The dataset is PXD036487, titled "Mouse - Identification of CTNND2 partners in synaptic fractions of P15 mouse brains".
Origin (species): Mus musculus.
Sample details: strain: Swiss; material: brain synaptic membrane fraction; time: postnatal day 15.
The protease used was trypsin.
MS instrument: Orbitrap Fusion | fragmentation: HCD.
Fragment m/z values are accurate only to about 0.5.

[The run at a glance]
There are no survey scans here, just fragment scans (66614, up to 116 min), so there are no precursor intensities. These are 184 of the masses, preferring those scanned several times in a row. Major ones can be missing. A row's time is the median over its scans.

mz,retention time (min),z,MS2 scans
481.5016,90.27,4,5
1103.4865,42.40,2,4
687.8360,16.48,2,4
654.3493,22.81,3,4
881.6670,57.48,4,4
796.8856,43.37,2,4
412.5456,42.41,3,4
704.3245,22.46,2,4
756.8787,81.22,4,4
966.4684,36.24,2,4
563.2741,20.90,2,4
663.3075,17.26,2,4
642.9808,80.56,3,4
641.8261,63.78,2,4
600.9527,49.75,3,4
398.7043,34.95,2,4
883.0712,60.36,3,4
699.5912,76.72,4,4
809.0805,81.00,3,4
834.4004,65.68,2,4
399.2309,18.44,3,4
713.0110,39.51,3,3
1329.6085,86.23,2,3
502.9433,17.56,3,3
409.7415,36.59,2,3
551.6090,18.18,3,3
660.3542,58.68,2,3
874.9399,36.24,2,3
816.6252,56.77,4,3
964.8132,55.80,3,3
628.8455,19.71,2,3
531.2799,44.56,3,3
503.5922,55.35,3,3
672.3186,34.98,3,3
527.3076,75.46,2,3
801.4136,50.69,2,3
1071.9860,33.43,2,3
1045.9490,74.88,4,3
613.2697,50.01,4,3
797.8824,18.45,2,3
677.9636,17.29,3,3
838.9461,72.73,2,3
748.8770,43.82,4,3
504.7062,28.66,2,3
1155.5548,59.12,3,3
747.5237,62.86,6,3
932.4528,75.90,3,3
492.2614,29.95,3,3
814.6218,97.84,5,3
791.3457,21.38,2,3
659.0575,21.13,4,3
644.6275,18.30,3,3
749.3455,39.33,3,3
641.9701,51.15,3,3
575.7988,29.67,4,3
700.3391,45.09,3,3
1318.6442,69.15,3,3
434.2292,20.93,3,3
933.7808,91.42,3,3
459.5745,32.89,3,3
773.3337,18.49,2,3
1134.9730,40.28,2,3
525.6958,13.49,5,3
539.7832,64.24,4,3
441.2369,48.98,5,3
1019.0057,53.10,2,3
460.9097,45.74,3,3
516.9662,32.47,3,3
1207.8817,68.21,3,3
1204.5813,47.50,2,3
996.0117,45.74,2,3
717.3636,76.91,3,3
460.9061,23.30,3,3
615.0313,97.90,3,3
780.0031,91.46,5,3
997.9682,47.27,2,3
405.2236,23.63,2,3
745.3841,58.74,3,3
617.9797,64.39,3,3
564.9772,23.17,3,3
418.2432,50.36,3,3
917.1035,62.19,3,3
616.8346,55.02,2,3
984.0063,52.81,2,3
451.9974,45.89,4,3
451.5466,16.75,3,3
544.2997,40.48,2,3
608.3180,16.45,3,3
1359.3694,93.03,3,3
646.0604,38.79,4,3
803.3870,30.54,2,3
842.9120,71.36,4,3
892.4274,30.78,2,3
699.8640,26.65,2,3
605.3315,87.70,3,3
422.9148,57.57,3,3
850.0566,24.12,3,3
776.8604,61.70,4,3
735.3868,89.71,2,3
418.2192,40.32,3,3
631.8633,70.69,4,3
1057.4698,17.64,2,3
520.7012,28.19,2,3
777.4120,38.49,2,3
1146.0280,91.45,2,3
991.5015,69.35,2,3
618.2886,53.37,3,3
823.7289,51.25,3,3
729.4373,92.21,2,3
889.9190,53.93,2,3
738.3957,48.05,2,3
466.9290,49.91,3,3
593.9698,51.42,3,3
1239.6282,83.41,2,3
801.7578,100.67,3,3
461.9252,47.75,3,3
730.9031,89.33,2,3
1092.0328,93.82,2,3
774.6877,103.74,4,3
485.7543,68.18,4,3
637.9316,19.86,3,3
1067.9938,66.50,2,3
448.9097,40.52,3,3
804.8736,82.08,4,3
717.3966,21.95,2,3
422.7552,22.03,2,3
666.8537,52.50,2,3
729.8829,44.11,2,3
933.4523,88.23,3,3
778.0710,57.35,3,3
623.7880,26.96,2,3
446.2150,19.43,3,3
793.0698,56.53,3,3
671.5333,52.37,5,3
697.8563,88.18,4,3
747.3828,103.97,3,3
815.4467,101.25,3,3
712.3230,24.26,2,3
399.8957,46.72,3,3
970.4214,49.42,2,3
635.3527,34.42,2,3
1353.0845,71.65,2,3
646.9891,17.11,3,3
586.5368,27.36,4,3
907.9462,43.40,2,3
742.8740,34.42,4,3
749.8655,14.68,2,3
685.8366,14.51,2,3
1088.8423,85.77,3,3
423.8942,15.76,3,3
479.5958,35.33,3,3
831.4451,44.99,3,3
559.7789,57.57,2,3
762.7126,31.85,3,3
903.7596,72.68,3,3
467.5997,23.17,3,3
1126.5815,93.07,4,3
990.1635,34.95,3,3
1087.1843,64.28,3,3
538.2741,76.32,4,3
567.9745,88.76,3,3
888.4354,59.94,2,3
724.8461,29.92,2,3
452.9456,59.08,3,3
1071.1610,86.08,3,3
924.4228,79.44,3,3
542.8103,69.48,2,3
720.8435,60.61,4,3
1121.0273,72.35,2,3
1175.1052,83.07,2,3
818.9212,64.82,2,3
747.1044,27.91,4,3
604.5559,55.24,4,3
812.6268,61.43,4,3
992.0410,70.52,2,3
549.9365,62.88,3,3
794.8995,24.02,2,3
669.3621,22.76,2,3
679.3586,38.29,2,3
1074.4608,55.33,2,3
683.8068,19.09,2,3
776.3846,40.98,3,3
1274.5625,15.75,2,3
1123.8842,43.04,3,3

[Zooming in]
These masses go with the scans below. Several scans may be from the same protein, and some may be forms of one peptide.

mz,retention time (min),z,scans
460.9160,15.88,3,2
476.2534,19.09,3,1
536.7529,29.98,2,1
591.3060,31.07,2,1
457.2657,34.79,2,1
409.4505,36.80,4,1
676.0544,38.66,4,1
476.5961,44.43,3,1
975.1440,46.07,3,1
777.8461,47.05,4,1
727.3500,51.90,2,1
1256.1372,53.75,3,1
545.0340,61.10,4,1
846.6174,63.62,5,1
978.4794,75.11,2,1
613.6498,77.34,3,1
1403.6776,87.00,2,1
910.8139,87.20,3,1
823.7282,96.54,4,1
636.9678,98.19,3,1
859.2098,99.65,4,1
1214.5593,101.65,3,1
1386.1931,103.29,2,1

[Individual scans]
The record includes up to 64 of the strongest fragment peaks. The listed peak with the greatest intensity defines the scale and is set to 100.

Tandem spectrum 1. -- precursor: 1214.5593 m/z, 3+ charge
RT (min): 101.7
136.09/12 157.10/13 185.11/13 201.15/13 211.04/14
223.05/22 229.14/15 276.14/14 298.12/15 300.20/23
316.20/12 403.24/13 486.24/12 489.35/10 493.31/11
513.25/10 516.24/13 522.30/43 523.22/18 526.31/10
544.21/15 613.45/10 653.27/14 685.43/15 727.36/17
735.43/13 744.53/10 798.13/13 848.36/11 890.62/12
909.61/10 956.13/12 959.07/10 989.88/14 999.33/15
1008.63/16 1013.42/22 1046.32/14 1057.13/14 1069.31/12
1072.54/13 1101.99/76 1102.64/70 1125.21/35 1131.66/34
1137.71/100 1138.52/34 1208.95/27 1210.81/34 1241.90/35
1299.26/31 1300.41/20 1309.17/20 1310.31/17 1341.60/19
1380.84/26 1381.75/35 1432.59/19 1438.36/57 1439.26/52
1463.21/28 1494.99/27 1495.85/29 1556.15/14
Assignment: SYSPSMLDYDTENLN(deam)SEEIYSSLRGVTEAIEK
How sure: very weak
Not ruled out: SYSPSMLDYDTEN(deam)LNSEEIYSSLRGVTEAIEK (very weak)
Labelled peaks (first sequence):
- imm(Y), 136.09
- a2, 223.05
- y2, 276.14
- b5, 522.30
- b5 13C, 523.22
- b6, 653.27
- y17^2, 956.13
- y18^2, 1013.42
- y29^3, 1102.64
- parent-H2O^3, 1208.95
- y22^2, 1241.90
- y25^2, 1438.36

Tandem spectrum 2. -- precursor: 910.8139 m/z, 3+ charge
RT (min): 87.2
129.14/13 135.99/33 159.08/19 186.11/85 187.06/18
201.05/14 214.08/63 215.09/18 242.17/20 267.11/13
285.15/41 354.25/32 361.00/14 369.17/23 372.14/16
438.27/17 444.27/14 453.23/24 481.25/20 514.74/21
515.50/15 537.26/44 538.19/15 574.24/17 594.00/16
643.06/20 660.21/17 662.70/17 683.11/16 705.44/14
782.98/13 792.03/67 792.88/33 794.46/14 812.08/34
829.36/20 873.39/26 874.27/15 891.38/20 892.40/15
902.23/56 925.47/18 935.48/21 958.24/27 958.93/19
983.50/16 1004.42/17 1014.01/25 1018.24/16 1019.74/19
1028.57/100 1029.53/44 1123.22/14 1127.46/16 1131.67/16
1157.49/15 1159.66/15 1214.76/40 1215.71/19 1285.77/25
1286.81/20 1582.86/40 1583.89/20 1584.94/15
Assignment: NVASVCLQIGYPTVASVPHSIINGYK
How sure: very strong
Not ruled out: none found
Labelled peaks:
- y1-H2O, 129.14
- imm(Y), 135.99
- a2, 186.11
- b2, 214.08
- b3-H2O, 267.11
- b3, 285.15
- y6^2 or b4-H2O, 354.25
- b4, 372.14
- b5-H2O, 453.23
- y4, 481.25
- y9^2, 514.74
- b6, 574.24
- y15-H2O^2, 782.98
- y15^2, 792.03
- y7, 794.46
- y16^2, 873.39
- y17^2, 902.23
- y18^2, 958.93
- y9, 1028.57
- y9 13C, 1029.53
- y11, 1214.76
- y11 13C, 1215.71
- y12, 1285.77
- y12 13C, 1286.81
- y15, 1582.86
- y15 13C, 1583.89

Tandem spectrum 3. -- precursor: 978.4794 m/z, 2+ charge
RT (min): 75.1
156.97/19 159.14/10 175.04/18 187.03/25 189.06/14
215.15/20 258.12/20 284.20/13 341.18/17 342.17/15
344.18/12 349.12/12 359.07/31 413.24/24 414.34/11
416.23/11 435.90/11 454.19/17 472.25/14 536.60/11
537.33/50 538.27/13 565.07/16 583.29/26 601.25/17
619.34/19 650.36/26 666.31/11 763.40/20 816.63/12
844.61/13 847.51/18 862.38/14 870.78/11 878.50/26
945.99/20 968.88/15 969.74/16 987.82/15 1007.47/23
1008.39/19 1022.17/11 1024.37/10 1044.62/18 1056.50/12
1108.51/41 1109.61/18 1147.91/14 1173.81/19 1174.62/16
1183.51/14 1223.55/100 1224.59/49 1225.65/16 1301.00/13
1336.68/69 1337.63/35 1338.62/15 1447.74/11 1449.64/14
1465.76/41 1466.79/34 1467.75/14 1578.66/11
Assignment: TSSTLEIDTEDLISTSSR via the M+1 peak
How sure: very strong
Not ruled out: none found
Labelled peaks:
- y1, 175.04
- b2, 189.06
- b3-H2O, 258.12
- y3, 349.12
- b4-H2O, 359.07
- b5-H2O, 472.25
- y5, 537.33
- y5 13C, 538.27
- b6-H2O, 601.25
- b6, 619.34
- y6, 650.36
- y7, 763.40
- b8, 847.51
- y8, 878.50
- parent-H2O^2, 968.88
- y9, 1007.47
- y9 13C, 1008.39
- y10, 1108.51
- y10 13C, 1109.61
- y11, 1223.55
- y11 13C, 1224.59
- y12, 1336.68
- y12 13C, 1337.63
- y13-H2O, 1447.74
- y13, 1465.76
- y13 13C, 1466.79
- y14, 1578.66

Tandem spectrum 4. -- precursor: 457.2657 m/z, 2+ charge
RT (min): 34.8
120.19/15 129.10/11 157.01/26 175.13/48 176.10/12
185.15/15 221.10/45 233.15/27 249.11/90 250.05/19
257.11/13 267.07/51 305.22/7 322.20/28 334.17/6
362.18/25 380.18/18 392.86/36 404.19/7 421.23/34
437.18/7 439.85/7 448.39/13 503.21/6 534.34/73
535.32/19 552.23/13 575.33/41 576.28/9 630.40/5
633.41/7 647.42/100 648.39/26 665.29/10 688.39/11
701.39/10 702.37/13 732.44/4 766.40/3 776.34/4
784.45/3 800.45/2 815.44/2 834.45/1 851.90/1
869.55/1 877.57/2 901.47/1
Assignment: EHLLFVR
How sure: very strong
Not ruled out: none found
Labelled peaks:
- imm(F), 120.19
- y1-H2O, 157.01
- y1, 175.13
- b2-H2O, 249.11
- y2-NH3, 257.11
- b2, 267.07
- b3-H2O, 362.18
- b3, 380.18
- y6^2, 392.86
- y3-NH3, 404.19
- y3, 421.23
- parent-H2O^2, 448.39
- y4, 534.34
- y4 13C, 535.32
- y5-NH3, 630.40
- y5, 647.42
- y5 13C, 648.39
- y6-H2O, 766.40
- y6, 784.45

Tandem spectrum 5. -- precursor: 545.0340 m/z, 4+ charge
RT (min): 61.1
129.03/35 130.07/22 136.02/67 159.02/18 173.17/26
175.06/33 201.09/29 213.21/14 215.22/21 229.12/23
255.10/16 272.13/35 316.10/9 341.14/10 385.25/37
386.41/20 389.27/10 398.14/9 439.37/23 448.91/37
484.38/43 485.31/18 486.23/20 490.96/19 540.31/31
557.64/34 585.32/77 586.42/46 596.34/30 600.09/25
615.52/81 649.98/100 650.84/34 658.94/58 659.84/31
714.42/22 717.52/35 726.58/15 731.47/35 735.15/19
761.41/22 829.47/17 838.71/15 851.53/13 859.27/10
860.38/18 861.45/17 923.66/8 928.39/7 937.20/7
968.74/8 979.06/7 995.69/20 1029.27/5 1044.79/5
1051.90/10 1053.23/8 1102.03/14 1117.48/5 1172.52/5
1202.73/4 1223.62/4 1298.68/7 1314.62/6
Assignment: MVVRGDHTFADSYITVLPR
How sure: very strong
Not ruled out: none found
Labelled peaks:
- imm(Y), 136.02
- y1, 175.06
- y2-NH3, 255.10
- y2, 272.13
- y3, 385.25
- b7^2, 398.14
- b8^2, 448.91
- y4, 484.38
- y4 13C, 485.31
- b4, 486.23
- b10^2, 557.64
- y5, 585.32
- b11^2, 615.52
- y17^3 or b12-H2O^2, 649.98
- b12^2, 658.94
- b13-H2O^2, 731.47
- y7, 861.45
- y10-NH3, 1117.48
- b12-H2O, 1298.68

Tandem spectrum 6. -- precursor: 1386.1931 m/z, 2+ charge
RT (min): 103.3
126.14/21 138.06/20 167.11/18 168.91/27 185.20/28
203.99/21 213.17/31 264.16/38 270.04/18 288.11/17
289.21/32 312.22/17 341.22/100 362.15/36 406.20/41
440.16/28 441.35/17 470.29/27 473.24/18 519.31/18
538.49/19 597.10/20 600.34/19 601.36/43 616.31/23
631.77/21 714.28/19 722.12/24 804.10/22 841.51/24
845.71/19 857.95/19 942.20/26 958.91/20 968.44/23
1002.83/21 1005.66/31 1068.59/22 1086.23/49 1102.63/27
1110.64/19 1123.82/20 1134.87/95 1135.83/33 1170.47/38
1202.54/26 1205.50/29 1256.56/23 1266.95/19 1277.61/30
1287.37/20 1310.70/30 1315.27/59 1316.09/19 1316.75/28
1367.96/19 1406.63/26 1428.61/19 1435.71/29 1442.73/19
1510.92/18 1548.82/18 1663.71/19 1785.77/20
Assignment: ASEISIASQVSGMAESYTASSIAQIAAK
How sure: strong
Not ruled out: none found
Labelled peaks:
- b3-H2O, 270.04
- b3, 288.11
- y3, 289.21
- b5-H2O, 470.29
- y6 or b6, 601.36
- y7, 714.28
- b10-H2O, 968.44
- y22^2, 1086.23
- a12, 1102.63
- y13, 1310.70
- y15, 1510.92
- b16, 1548.82
- y18, 1785.77

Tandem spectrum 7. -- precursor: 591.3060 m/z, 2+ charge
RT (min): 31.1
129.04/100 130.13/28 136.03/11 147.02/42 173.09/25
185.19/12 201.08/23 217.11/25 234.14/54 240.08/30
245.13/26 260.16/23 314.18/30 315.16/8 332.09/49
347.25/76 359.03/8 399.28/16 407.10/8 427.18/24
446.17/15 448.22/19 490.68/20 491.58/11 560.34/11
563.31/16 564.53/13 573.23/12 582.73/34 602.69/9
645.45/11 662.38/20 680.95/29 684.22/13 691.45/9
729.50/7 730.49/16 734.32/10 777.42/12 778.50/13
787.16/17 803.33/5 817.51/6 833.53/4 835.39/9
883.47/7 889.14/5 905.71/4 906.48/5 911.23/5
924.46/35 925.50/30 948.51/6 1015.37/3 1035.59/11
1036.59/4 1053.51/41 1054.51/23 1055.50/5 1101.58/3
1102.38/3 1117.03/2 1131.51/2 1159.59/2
Assignment: KEFDVDTLSK
How sure: very strong
Not ruled out: none found
Labelled peaks:
- y1-H2O, 129.04
- y1, 147.02
- y2-NH3, 217.11
- y2, 234.14
- b2-H2O, 240.08
- y6^2, 332.09
- y3, 347.25
- y4, 448.22
- y5, 563.31
- parent-H2O^2, 582.73
- y6, 662.38
- b6, 734.32
- y7, 777.42
- b7-H2O, 817.51
- b7, 835.39
- y8-H2O, 906.48
- y8, 924.46
- b8, 948.51
- b9, 1035.59
- b9 13C, 1036.59
- y9, 1053.51
- y9 13C, 1054.51

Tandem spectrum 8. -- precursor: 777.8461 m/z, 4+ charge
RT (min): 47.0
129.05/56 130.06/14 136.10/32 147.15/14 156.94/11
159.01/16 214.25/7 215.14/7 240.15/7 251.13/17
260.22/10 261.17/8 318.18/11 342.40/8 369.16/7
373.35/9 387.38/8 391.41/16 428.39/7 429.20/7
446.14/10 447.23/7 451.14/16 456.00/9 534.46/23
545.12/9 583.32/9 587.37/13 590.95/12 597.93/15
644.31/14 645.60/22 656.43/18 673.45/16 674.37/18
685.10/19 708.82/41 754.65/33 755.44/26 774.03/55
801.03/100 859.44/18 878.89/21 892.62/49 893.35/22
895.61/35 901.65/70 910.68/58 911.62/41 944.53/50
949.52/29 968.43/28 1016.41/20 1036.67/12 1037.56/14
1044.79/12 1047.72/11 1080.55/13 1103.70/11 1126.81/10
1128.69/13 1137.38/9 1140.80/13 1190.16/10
Assignment: DYKELEEEHN(deam)GYPSEAEADQALRDGNK
How sure: strong
Not ruled out: none found
Labelled peaks:
- y1-H2O, 129.05
- imm(Y), 136.10
- y1, 147.15
- a2, 251.13
- y3, 318.18
- y7^2, 387.38
- y15^3, 534.46
- b9^2, 587.37
- y12^2, 644.31
- b11^2, 673.45
- y13^2, 708.82
- b12^2, 754.65
- y15^2, 801.03
- y8 or y24^3, 901.65
- y17^2, 910.68
- y25^3, 944.53
- y18^2, 968.43
- y9, 1016.41

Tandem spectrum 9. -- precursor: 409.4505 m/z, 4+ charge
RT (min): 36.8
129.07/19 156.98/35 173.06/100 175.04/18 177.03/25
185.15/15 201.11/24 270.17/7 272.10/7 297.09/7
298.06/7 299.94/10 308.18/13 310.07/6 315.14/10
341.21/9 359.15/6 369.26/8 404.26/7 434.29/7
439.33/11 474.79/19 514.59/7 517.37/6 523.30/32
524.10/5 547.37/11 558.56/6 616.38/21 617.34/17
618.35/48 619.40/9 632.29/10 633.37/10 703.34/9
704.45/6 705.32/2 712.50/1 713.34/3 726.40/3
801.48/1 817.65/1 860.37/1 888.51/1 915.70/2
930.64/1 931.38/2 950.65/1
Assignment: no peptide assigned

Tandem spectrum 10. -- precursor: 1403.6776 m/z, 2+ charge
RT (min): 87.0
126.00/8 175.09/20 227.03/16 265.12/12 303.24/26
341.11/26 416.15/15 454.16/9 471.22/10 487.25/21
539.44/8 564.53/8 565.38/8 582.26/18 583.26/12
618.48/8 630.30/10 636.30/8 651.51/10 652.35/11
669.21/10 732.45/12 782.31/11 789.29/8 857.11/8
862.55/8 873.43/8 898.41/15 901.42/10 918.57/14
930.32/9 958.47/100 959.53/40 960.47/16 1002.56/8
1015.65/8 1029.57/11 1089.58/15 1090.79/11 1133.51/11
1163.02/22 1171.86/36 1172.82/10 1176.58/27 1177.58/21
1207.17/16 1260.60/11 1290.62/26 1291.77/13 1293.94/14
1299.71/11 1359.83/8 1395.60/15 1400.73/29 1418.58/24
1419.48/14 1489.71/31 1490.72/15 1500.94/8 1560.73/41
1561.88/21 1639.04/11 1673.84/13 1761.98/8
Assignment: YTLSPENLQSLAAQNSMPENMALQR
How sure: very strong
Not ruled out: none found
Labelled peaks:
- y1, 175.09
- b2, 265.12
- y2, 303.24
- y3, 416.15
- y4, 487.25
- y5, 618.48
- y6, 732.45
- b8-NH3, 901.42
- b8, 918.57
- y8, 958.47
- y8 13C, 959.53
- b9-NH3, 1029.57
- y9, 1089.58
- b10, 1133.51
- y21^2, 1171.86
- y10, 1176.58
- y10 13C, 1177.58
- y11, 1290.62
- y11 13C, 1291.77
- b12-H2O, 1299.71
- y12-H2O, 1400.73
- y12, 1418.58
- y12 13C, 1419.48
- y13, 1489.71
- y13 13C, 1490.72
- y14, 1560.73
- y14 13C, 1561.88
- y15, 1673.84

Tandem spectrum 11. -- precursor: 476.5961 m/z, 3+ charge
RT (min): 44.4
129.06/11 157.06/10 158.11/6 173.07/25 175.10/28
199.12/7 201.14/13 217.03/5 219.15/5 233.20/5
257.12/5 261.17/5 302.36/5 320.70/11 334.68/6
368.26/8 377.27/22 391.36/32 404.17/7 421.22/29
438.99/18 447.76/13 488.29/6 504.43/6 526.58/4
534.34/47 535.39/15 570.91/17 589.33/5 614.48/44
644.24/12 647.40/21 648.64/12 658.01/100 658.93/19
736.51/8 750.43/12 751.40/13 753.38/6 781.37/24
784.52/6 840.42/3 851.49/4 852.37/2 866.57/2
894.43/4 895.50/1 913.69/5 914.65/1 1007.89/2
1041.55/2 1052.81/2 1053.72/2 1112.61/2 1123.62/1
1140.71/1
Compared with scan 4, this peptide measures about 514.25 Da heavier. Shared peaks include scan 4's y1, y3, y4, y5 and y6. Moved by the same mass: scan 4's b2 to 781.37 (b7 here), b3 to 894.43 (b8 here).
Assignment: (ac)-ASSAREHLLFVR
How sure: very strong
Not ruled out: none found
Labelled peaks:
- y1-H2O, 157.06
- a2, 173.07
- y1, 175.10
- b2, 201.14
- y2-NH3, 257.12
- b7^2, 391.36
- y3, 421.22
- y11^3 or b8-H2O^2, 438.99
- b8^2, 447.76
- b9^2, 504.43
- y4, 534.34
- y9^2, 570.91
- y10^2, 614.48
- b6, 644.24
- y5, 647.40
- y11^2, 658.01
- b7, 781.37
- y6, 784.52
- b8, 894.43
- y7, 913.69
- y7 13C, 914.65
- y9, 1140.71

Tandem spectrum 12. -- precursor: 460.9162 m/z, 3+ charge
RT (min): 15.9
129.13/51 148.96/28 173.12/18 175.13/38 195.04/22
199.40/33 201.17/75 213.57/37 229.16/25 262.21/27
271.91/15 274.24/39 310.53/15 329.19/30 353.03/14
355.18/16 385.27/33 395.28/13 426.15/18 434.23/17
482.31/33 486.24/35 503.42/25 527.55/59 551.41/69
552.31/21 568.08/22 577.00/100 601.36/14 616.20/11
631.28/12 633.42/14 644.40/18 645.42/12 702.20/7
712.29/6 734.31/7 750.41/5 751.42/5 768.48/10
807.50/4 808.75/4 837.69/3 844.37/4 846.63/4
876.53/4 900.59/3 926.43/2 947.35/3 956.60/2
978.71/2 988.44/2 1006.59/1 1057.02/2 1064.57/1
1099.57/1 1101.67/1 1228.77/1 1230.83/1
Assignment: DLVERHQASLGR
How sure: strong
Not ruled out: none found
Labelled peaks:
- y3^2, 173.12
- y1, 175.13
- a2, 201.17
- b2, 229.16
- y5, 503.42
- y9^2, 527.55
- y10-H2O^2, 568.08
- y10^2, 577.00
- y6, 631.28
- y11^2, 633.42
- b6, 750.41
- y7, 768.48

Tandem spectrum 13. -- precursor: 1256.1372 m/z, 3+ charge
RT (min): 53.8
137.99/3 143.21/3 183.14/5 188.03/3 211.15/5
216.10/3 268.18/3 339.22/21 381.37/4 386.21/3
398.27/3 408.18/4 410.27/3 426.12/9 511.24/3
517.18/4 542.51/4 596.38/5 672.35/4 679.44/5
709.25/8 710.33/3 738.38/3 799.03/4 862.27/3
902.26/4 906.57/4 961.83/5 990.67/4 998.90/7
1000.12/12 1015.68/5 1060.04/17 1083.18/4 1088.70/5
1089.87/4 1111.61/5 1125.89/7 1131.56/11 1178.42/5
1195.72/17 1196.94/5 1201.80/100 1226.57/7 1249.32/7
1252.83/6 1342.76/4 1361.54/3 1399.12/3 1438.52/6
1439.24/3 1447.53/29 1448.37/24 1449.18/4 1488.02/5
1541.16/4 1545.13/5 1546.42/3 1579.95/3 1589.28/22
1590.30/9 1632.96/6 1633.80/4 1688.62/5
Assignment: not identified

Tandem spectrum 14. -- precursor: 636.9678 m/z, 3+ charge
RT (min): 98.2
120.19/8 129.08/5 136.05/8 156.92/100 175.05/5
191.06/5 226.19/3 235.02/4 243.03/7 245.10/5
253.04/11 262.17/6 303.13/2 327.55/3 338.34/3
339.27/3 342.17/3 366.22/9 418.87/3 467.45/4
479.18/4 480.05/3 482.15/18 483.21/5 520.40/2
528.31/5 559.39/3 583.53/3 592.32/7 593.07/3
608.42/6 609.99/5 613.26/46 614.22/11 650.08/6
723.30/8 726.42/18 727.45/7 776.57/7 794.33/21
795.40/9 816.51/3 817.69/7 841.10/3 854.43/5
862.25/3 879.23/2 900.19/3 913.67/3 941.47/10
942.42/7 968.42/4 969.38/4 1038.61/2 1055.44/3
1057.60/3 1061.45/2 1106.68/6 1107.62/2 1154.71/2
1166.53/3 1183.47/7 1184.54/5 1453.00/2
Assignment: DHLLEDAFNQIMGYSR
How sure: very strong
Not ruled out: none found
Labelled peaks:
- imm(F), 120.19
- imm(Y), 136.05
- y1-H2O, 156.92
- y1, 175.05
- b2-H2O, 235.02
- y2-NH3, 245.10
- b2, 253.04
- y2, 262.17
- b3, 366.22
- b4, 479.18
- y4, 482.15
- y4 13C, 483.21
- b9^2, 528.31
- b10^2, 592.32
- b5, 608.42
- y5, 613.26
- y5 13C, 614.22
- b6, 723.30
- y6, 726.42
- y6 13C, 727.45
- b7, 794.33
- b7 13C, 795.40
- y7, 854.43
- b8, 941.47
- b8 13C, 942.42
- y8, 968.42
- b9, 1055.44
- b10-NH3, 1166.53
- b10, 1183.47
- b10 13C, 1184.54

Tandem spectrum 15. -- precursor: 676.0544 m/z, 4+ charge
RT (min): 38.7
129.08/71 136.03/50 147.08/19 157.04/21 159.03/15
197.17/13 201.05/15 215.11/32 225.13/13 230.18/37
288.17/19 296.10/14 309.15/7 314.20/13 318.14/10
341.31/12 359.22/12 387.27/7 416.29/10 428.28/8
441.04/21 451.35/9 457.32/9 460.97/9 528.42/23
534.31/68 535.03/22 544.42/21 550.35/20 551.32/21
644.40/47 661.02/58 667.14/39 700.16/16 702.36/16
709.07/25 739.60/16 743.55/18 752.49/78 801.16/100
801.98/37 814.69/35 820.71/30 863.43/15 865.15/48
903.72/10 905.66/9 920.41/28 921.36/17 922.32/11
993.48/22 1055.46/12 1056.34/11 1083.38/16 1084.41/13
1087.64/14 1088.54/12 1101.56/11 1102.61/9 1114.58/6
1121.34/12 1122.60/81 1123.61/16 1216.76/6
Against scan 8, this peptide measures about 407.17 Da lighter. Shared peaks include scan 8's y1, y3, y7^2, y12^2, y13^2, y15^2 and y15^3. Moved by the same mass, divided by the ion's charge: that scan's b12^2 to 551.32 (b9^2 here).
Assignment: ELEEEHNGYPSEAEADQALRDGNK
How sure: very strong
Not ruled out: none found
Labelled peaks:
- y1-H2O, 129.08
- imm(Y), 136.03
- y1, 147.08
- a2, 215.11
- b2-H2O, 225.13
- y3, 318.14
- y7^2, 387.27
- y8^2, 451.35
- y15^3, 534.31
- y10^2, 544.42
- b9^2, 551.32
- y12^2, 644.40
- y6, 702.36
- y13^2, 709.07
- b13^2 or y14-H2O^2, 743.55
- y14^2, 752.49
- y15^2, 801.16
- y22^3, 820.71
- b7-H2O, 863.43
- b8-H2O, 920.41
- b8-H2O 13C, 921.36
- b9-H2O, 1083.38
- b9-H2O 13C, 1084.41
- y10, 1087.64
- y11, 1216.76

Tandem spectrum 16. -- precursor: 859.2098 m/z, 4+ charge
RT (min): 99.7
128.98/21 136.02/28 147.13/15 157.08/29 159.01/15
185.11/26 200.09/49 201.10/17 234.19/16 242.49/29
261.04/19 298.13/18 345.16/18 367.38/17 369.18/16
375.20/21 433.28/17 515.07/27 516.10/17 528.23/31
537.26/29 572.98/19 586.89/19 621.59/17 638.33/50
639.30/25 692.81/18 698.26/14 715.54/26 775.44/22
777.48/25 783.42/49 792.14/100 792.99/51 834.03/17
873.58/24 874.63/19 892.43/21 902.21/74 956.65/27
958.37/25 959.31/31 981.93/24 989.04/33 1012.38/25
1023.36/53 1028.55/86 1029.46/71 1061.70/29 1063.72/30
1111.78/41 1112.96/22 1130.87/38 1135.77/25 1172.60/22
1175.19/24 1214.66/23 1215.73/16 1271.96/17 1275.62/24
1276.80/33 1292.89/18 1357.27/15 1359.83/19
Assignment: FLEGVRNVASVCLQIGYPTVASVPHSIINGYK via the M+2 peak
How sure: strong
Not ruled out: none found
Labelled peaks:
- imm(Y), 136.02
- y1, 147.13
- b2, 261.04
- y3, 367.38
- y9^2, 515.07
- b5-H2O, 528.23
- b10^2, 537.26
- b11^2, 586.89
- b12^2, 638.33
- y7-NH3, 777.48
- y15^2, 792.14
- y16^2, 873.58
- y17^2, 902.21
- y9, 1028.55
- y9 13C, 1029.46
- y21^2, 1130.87
- b11, 1172.60
- y11, 1214.66
- y11 13C, 1215.73
- b12, 1275.62

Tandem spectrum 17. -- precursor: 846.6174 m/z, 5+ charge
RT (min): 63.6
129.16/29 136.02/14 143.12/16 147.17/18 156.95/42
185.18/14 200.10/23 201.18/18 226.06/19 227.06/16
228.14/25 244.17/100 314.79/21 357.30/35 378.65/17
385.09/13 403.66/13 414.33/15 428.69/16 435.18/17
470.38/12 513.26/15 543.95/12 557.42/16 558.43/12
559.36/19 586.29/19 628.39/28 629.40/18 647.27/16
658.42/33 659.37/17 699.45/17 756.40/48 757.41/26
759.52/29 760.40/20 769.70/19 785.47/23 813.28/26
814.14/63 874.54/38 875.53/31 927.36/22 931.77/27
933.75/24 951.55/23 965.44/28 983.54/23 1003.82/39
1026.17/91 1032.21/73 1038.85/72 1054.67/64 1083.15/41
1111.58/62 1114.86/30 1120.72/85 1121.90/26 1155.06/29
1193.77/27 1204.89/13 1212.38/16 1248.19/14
Assignment: GLKDVDQINMDSTSSLHGSSLHRPSTELSMEDTTSILPK via the M+2 peak
How sure: very strong
Not ruled out: none found
Labelled peaks:
- y1-H2O, 129.16
- a2, 143.12
- y1, 147.17
- y2, 244.17
- b6^2, 314.79
- y3, 357.30
- b7^2, 378.65
- b4, 414.33
- y4, 470.38
- b5, 513.26
- y5, 557.42
- b6, 628.39
- y6, 658.42
- y6 13C, 659.37
- b7, 756.40
- b7 13C, 757.41
- y7, 759.52
- y8, 874.54
- b9, 983.54
- b29^3, 1032.21
- y29^3, 1038.85
- y22^2, 1193.77

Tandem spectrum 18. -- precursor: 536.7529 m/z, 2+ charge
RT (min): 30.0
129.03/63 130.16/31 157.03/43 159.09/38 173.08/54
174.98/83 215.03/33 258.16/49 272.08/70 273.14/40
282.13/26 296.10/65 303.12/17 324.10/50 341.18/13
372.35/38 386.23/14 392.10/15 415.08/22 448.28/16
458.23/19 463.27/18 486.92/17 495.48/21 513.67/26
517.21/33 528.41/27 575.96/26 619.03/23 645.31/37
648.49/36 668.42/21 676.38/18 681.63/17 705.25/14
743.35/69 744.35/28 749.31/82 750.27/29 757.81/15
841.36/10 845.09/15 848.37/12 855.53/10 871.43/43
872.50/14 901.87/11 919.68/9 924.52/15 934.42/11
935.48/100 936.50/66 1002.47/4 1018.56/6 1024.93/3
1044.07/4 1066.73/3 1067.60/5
Assignment: HWTMNLDR
How sure: strong
Not ruled out: none found
Labelled peaks:
- y1-H2O, 157.03
- imm(W), 159.09
- y1, 174.98
- a2, 296.10
- b2, 324.10
- y3-NH3, 386.23
- b6^2, 392.10
- y4, 517.21
- y5, 648.49
- y6, 749.31
- y6 13C, 750.27
- y7, 935.48
- y7 13C, 936.50

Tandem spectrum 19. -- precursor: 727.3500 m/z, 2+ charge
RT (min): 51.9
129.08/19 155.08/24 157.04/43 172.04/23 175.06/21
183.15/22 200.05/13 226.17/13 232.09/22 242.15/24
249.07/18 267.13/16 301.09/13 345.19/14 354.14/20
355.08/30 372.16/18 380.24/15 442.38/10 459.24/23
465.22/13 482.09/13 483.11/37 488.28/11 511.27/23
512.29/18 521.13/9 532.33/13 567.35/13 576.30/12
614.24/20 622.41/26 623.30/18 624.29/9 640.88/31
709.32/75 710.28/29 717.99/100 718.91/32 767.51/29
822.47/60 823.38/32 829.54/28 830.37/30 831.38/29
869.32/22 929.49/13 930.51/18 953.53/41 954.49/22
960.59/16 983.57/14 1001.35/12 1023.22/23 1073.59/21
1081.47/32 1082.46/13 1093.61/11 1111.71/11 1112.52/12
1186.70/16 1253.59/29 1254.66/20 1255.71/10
Assignment: QAGDQMLSYNLGR via the M+1 peak
How sure: very strong
Not ruled out: none found
Labelled peaks:
- y1-H2O, 157.04
- a2, 172.04
- y1, 175.06
- b2-NH3, 183.15
- b2, 200.05
- y2, 232.09
- y3, 345.19
- b4-H2O, 354.14
- b4-NH3, 355.08
- b4, 372.16
- y4, 459.24
- b5-NH3, 483.11
- b6-NH3, 614.24
- y5, 622.41
- y6, 709.32
- y6 13C, 710.28
- parent-H2O^2, 717.99
- y7, 822.47
- y7 13C, 823.38
- y8, 953.53
- y8 13C, 954.49
- y9, 1081.47
- y9 13C, 1082.46
- y11, 1253.59
- y11 13C, 1254.66

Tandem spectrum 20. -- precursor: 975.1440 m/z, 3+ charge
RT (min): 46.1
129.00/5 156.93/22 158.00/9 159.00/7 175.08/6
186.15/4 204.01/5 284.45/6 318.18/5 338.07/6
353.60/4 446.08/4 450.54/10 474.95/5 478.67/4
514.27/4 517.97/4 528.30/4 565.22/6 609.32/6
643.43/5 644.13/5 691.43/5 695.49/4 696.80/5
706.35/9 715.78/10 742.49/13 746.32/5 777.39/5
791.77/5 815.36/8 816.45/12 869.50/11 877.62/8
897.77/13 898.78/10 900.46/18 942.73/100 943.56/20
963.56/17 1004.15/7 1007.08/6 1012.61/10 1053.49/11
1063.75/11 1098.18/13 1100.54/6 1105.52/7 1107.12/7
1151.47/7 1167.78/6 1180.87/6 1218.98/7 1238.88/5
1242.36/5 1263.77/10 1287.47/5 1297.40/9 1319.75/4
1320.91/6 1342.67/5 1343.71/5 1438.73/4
Assignment: unassigned

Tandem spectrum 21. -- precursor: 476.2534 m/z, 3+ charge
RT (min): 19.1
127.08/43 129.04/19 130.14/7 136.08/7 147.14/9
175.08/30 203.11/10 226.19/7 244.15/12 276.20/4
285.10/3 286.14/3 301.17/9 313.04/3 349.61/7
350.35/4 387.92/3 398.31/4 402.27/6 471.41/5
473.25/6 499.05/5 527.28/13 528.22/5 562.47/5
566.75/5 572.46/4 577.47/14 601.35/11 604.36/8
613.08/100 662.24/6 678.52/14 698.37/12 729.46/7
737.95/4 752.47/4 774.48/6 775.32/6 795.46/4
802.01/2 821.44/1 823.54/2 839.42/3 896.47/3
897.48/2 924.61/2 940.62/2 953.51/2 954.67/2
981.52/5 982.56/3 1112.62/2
Assignment: AMAGRLEPGAATGPK
How sure: very strong
Not ruled out: none found
Labelled peaks:
- y1-H2O, 129.04
- y1, 147.14
- a2, 175.08
- b2, 203.11
- y2-H2O, 226.19
- y2, 244.15
- y3, 301.17
- y4, 402.27
- y5, 473.25
- y6-NH3, 527.28
- y6-NH3 13C, 528.22
- y12^2, 577.47
- y7, 601.35
- y13^2, 613.08
- y14^2, 678.52
- y8, 698.37
- b7, 729.46
- y10, 940.62

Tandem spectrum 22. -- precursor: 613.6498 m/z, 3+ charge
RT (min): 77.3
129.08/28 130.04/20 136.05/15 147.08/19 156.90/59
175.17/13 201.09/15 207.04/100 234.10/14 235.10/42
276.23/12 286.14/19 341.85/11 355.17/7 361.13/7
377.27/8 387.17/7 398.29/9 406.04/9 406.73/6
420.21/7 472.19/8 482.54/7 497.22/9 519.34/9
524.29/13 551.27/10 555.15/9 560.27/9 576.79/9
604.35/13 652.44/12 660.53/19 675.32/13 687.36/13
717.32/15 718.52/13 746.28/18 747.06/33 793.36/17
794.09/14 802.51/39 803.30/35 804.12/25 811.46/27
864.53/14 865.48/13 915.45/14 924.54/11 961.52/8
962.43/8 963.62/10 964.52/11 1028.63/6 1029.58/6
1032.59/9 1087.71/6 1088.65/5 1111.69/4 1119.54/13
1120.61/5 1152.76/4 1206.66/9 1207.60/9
Assignment: RLQVGQELIDYFSDR
How sure: very strong
Not ruled out: none found
Labelled peaks:
- a1, 129.08
- imm(Y), 136.05
- y1, 175.17
- b6^2, 341.85
- y3, 377.27
- b3, 398.29
- b4, 497.22
- b9^2, 519.34
- y4, 524.29
- b10^2, 576.79
- y5, 687.36
- y6, 802.51
- b7, 811.46
- y7, 915.45
- b8, 924.54
- y8, 1028.63
- b10, 1152.76

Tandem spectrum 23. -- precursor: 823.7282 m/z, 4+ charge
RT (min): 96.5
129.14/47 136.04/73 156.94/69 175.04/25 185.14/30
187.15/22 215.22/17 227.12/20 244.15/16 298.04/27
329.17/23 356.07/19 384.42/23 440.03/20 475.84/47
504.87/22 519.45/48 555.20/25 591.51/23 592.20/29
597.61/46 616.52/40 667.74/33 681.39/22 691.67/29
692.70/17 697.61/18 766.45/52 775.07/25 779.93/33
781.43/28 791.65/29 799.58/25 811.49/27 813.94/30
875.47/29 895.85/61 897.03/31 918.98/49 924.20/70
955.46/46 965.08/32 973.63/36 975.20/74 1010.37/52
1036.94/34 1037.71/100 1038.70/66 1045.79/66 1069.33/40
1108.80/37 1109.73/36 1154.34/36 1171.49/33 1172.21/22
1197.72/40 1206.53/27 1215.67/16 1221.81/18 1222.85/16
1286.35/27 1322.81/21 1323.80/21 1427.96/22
Assignment: KPEIAQVIASYAATGPEQLTLAPGQLILIRK via the M+2 peak
How sure: strong
Not ruled out: none found
Labelled peaks:
- y1-H2O, 129.14
- imm(Y), 136.04
- b9^2, 475.84
- b10^2 or y9^2, 519.45
- y10^2, 555.20
- y16^3, 597.61
- y17^3, 616.52
- y20^3, 697.61
- b7, 766.45
- b16^2, 799.58
- y25^3, 875.47
- y16^2, 895.85
- y17^2, 924.20
- y19^2, 1010.37
- y9 or b10, 1037.71
- y20^2, 1045.79
- y10, 1108.80
- y23^2, 1206.53
- y11, 1221.81
- y11 13C, 1222.85
- y12, 1322.81
- y12 13C, 1323.80

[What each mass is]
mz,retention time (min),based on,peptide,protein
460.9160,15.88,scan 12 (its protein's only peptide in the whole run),DLVERHQASLGR,Trappc14 (rests on one peptide)
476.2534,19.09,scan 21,AMAGRLEPGAATGPK,Pitpnm2
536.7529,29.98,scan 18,HWTMNLDR,Cdk5r2
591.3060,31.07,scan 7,KEFDVDTLSK,Cttnbp2
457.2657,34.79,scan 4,EHLLFVR,Hecw2 (or a close relative)
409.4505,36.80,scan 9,unlabelled,-
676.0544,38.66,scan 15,ELEEEHNGYPSEAEADQALRDGNK,Mtmr1
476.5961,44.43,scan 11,(ac)-ASSAREHLLFVR,Hecw2
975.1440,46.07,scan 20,unlabelled,-
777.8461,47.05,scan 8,DYKELEEEHN(deam)GYPSEAEADQALRDGNK,Mtmr1
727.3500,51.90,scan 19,QAGDQMLSYNLGR via the M+1 peak,Hecw2
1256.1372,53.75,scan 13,unlabelled,-
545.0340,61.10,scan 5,MVVRGDHTFADSYITVLPR,Pitpnm2
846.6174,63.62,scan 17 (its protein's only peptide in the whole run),GLKDVDQINMDSTSSLHGSSLHRPSTELSMEDTTSILPK via the M+2 peak,Fam131b (rests on one peptide)
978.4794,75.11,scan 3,TSSTLEIDTEDLISTSSR via the M+1 peak,Hecw2
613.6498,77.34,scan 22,RLQVGQELIDYFSDR,Clasp1
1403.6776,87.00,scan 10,YTLSPENLQSLAAQNSMPENMALQR,Hecw2
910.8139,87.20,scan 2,NVASVCLQIGYPTVASVPHSIINGYK,Rplp0
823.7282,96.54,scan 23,KPEIAQVIASYAATGPEQLTLAPGQLILIRK via the M+2 peak,Itsn1
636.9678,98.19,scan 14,DHLLEDAFNQIMGYSR,Hecw2
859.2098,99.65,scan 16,FLEGVRNVASVCLQIGYPTVASVPHSIINGYK via the M+2 peak,Rplp0
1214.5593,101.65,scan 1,SYSPSMLDYDTENLN(deam)SEEIYSSLRGVTEAIEK (only a guess),"Clasp1, if the peptide is right"
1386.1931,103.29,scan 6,ASEISIASQVSGMAESYTASSIAQIAAK,a variant or close relative of Pitpnm2

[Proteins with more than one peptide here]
- Scans 2 and 16: 2 peptides of Large ribosomal subunit protein uL10 (Rplp0, P14869). These scans cover residues 215-246 of its 317 residues.
- Scans 3, 4, 10, 11, 14 and 19: 6 peptides of E3 ubiquitin-protein ligase HECW2 (Hecw2, Q6I6G8). These scans cover residues 2-13, 21-45, 292-304, 387-404 and 1229-1244 of its 1578 residues. 1 of the peptides could also come from a close relative.
- Scans 5, 6 and 21: 3 peptides of Membrane-associated phosphatidylinositol transfer protein 2 (Pitpnm2, Q6ZPQ6) or of its close relatives.
- Scans 8 and 15: 2 peptides of phosphatidylinositol-3,5-bisphosphate 3-phosphatase (Mtmr1, F6T9H9). These scans cover residues 79-105 of its 309 residues.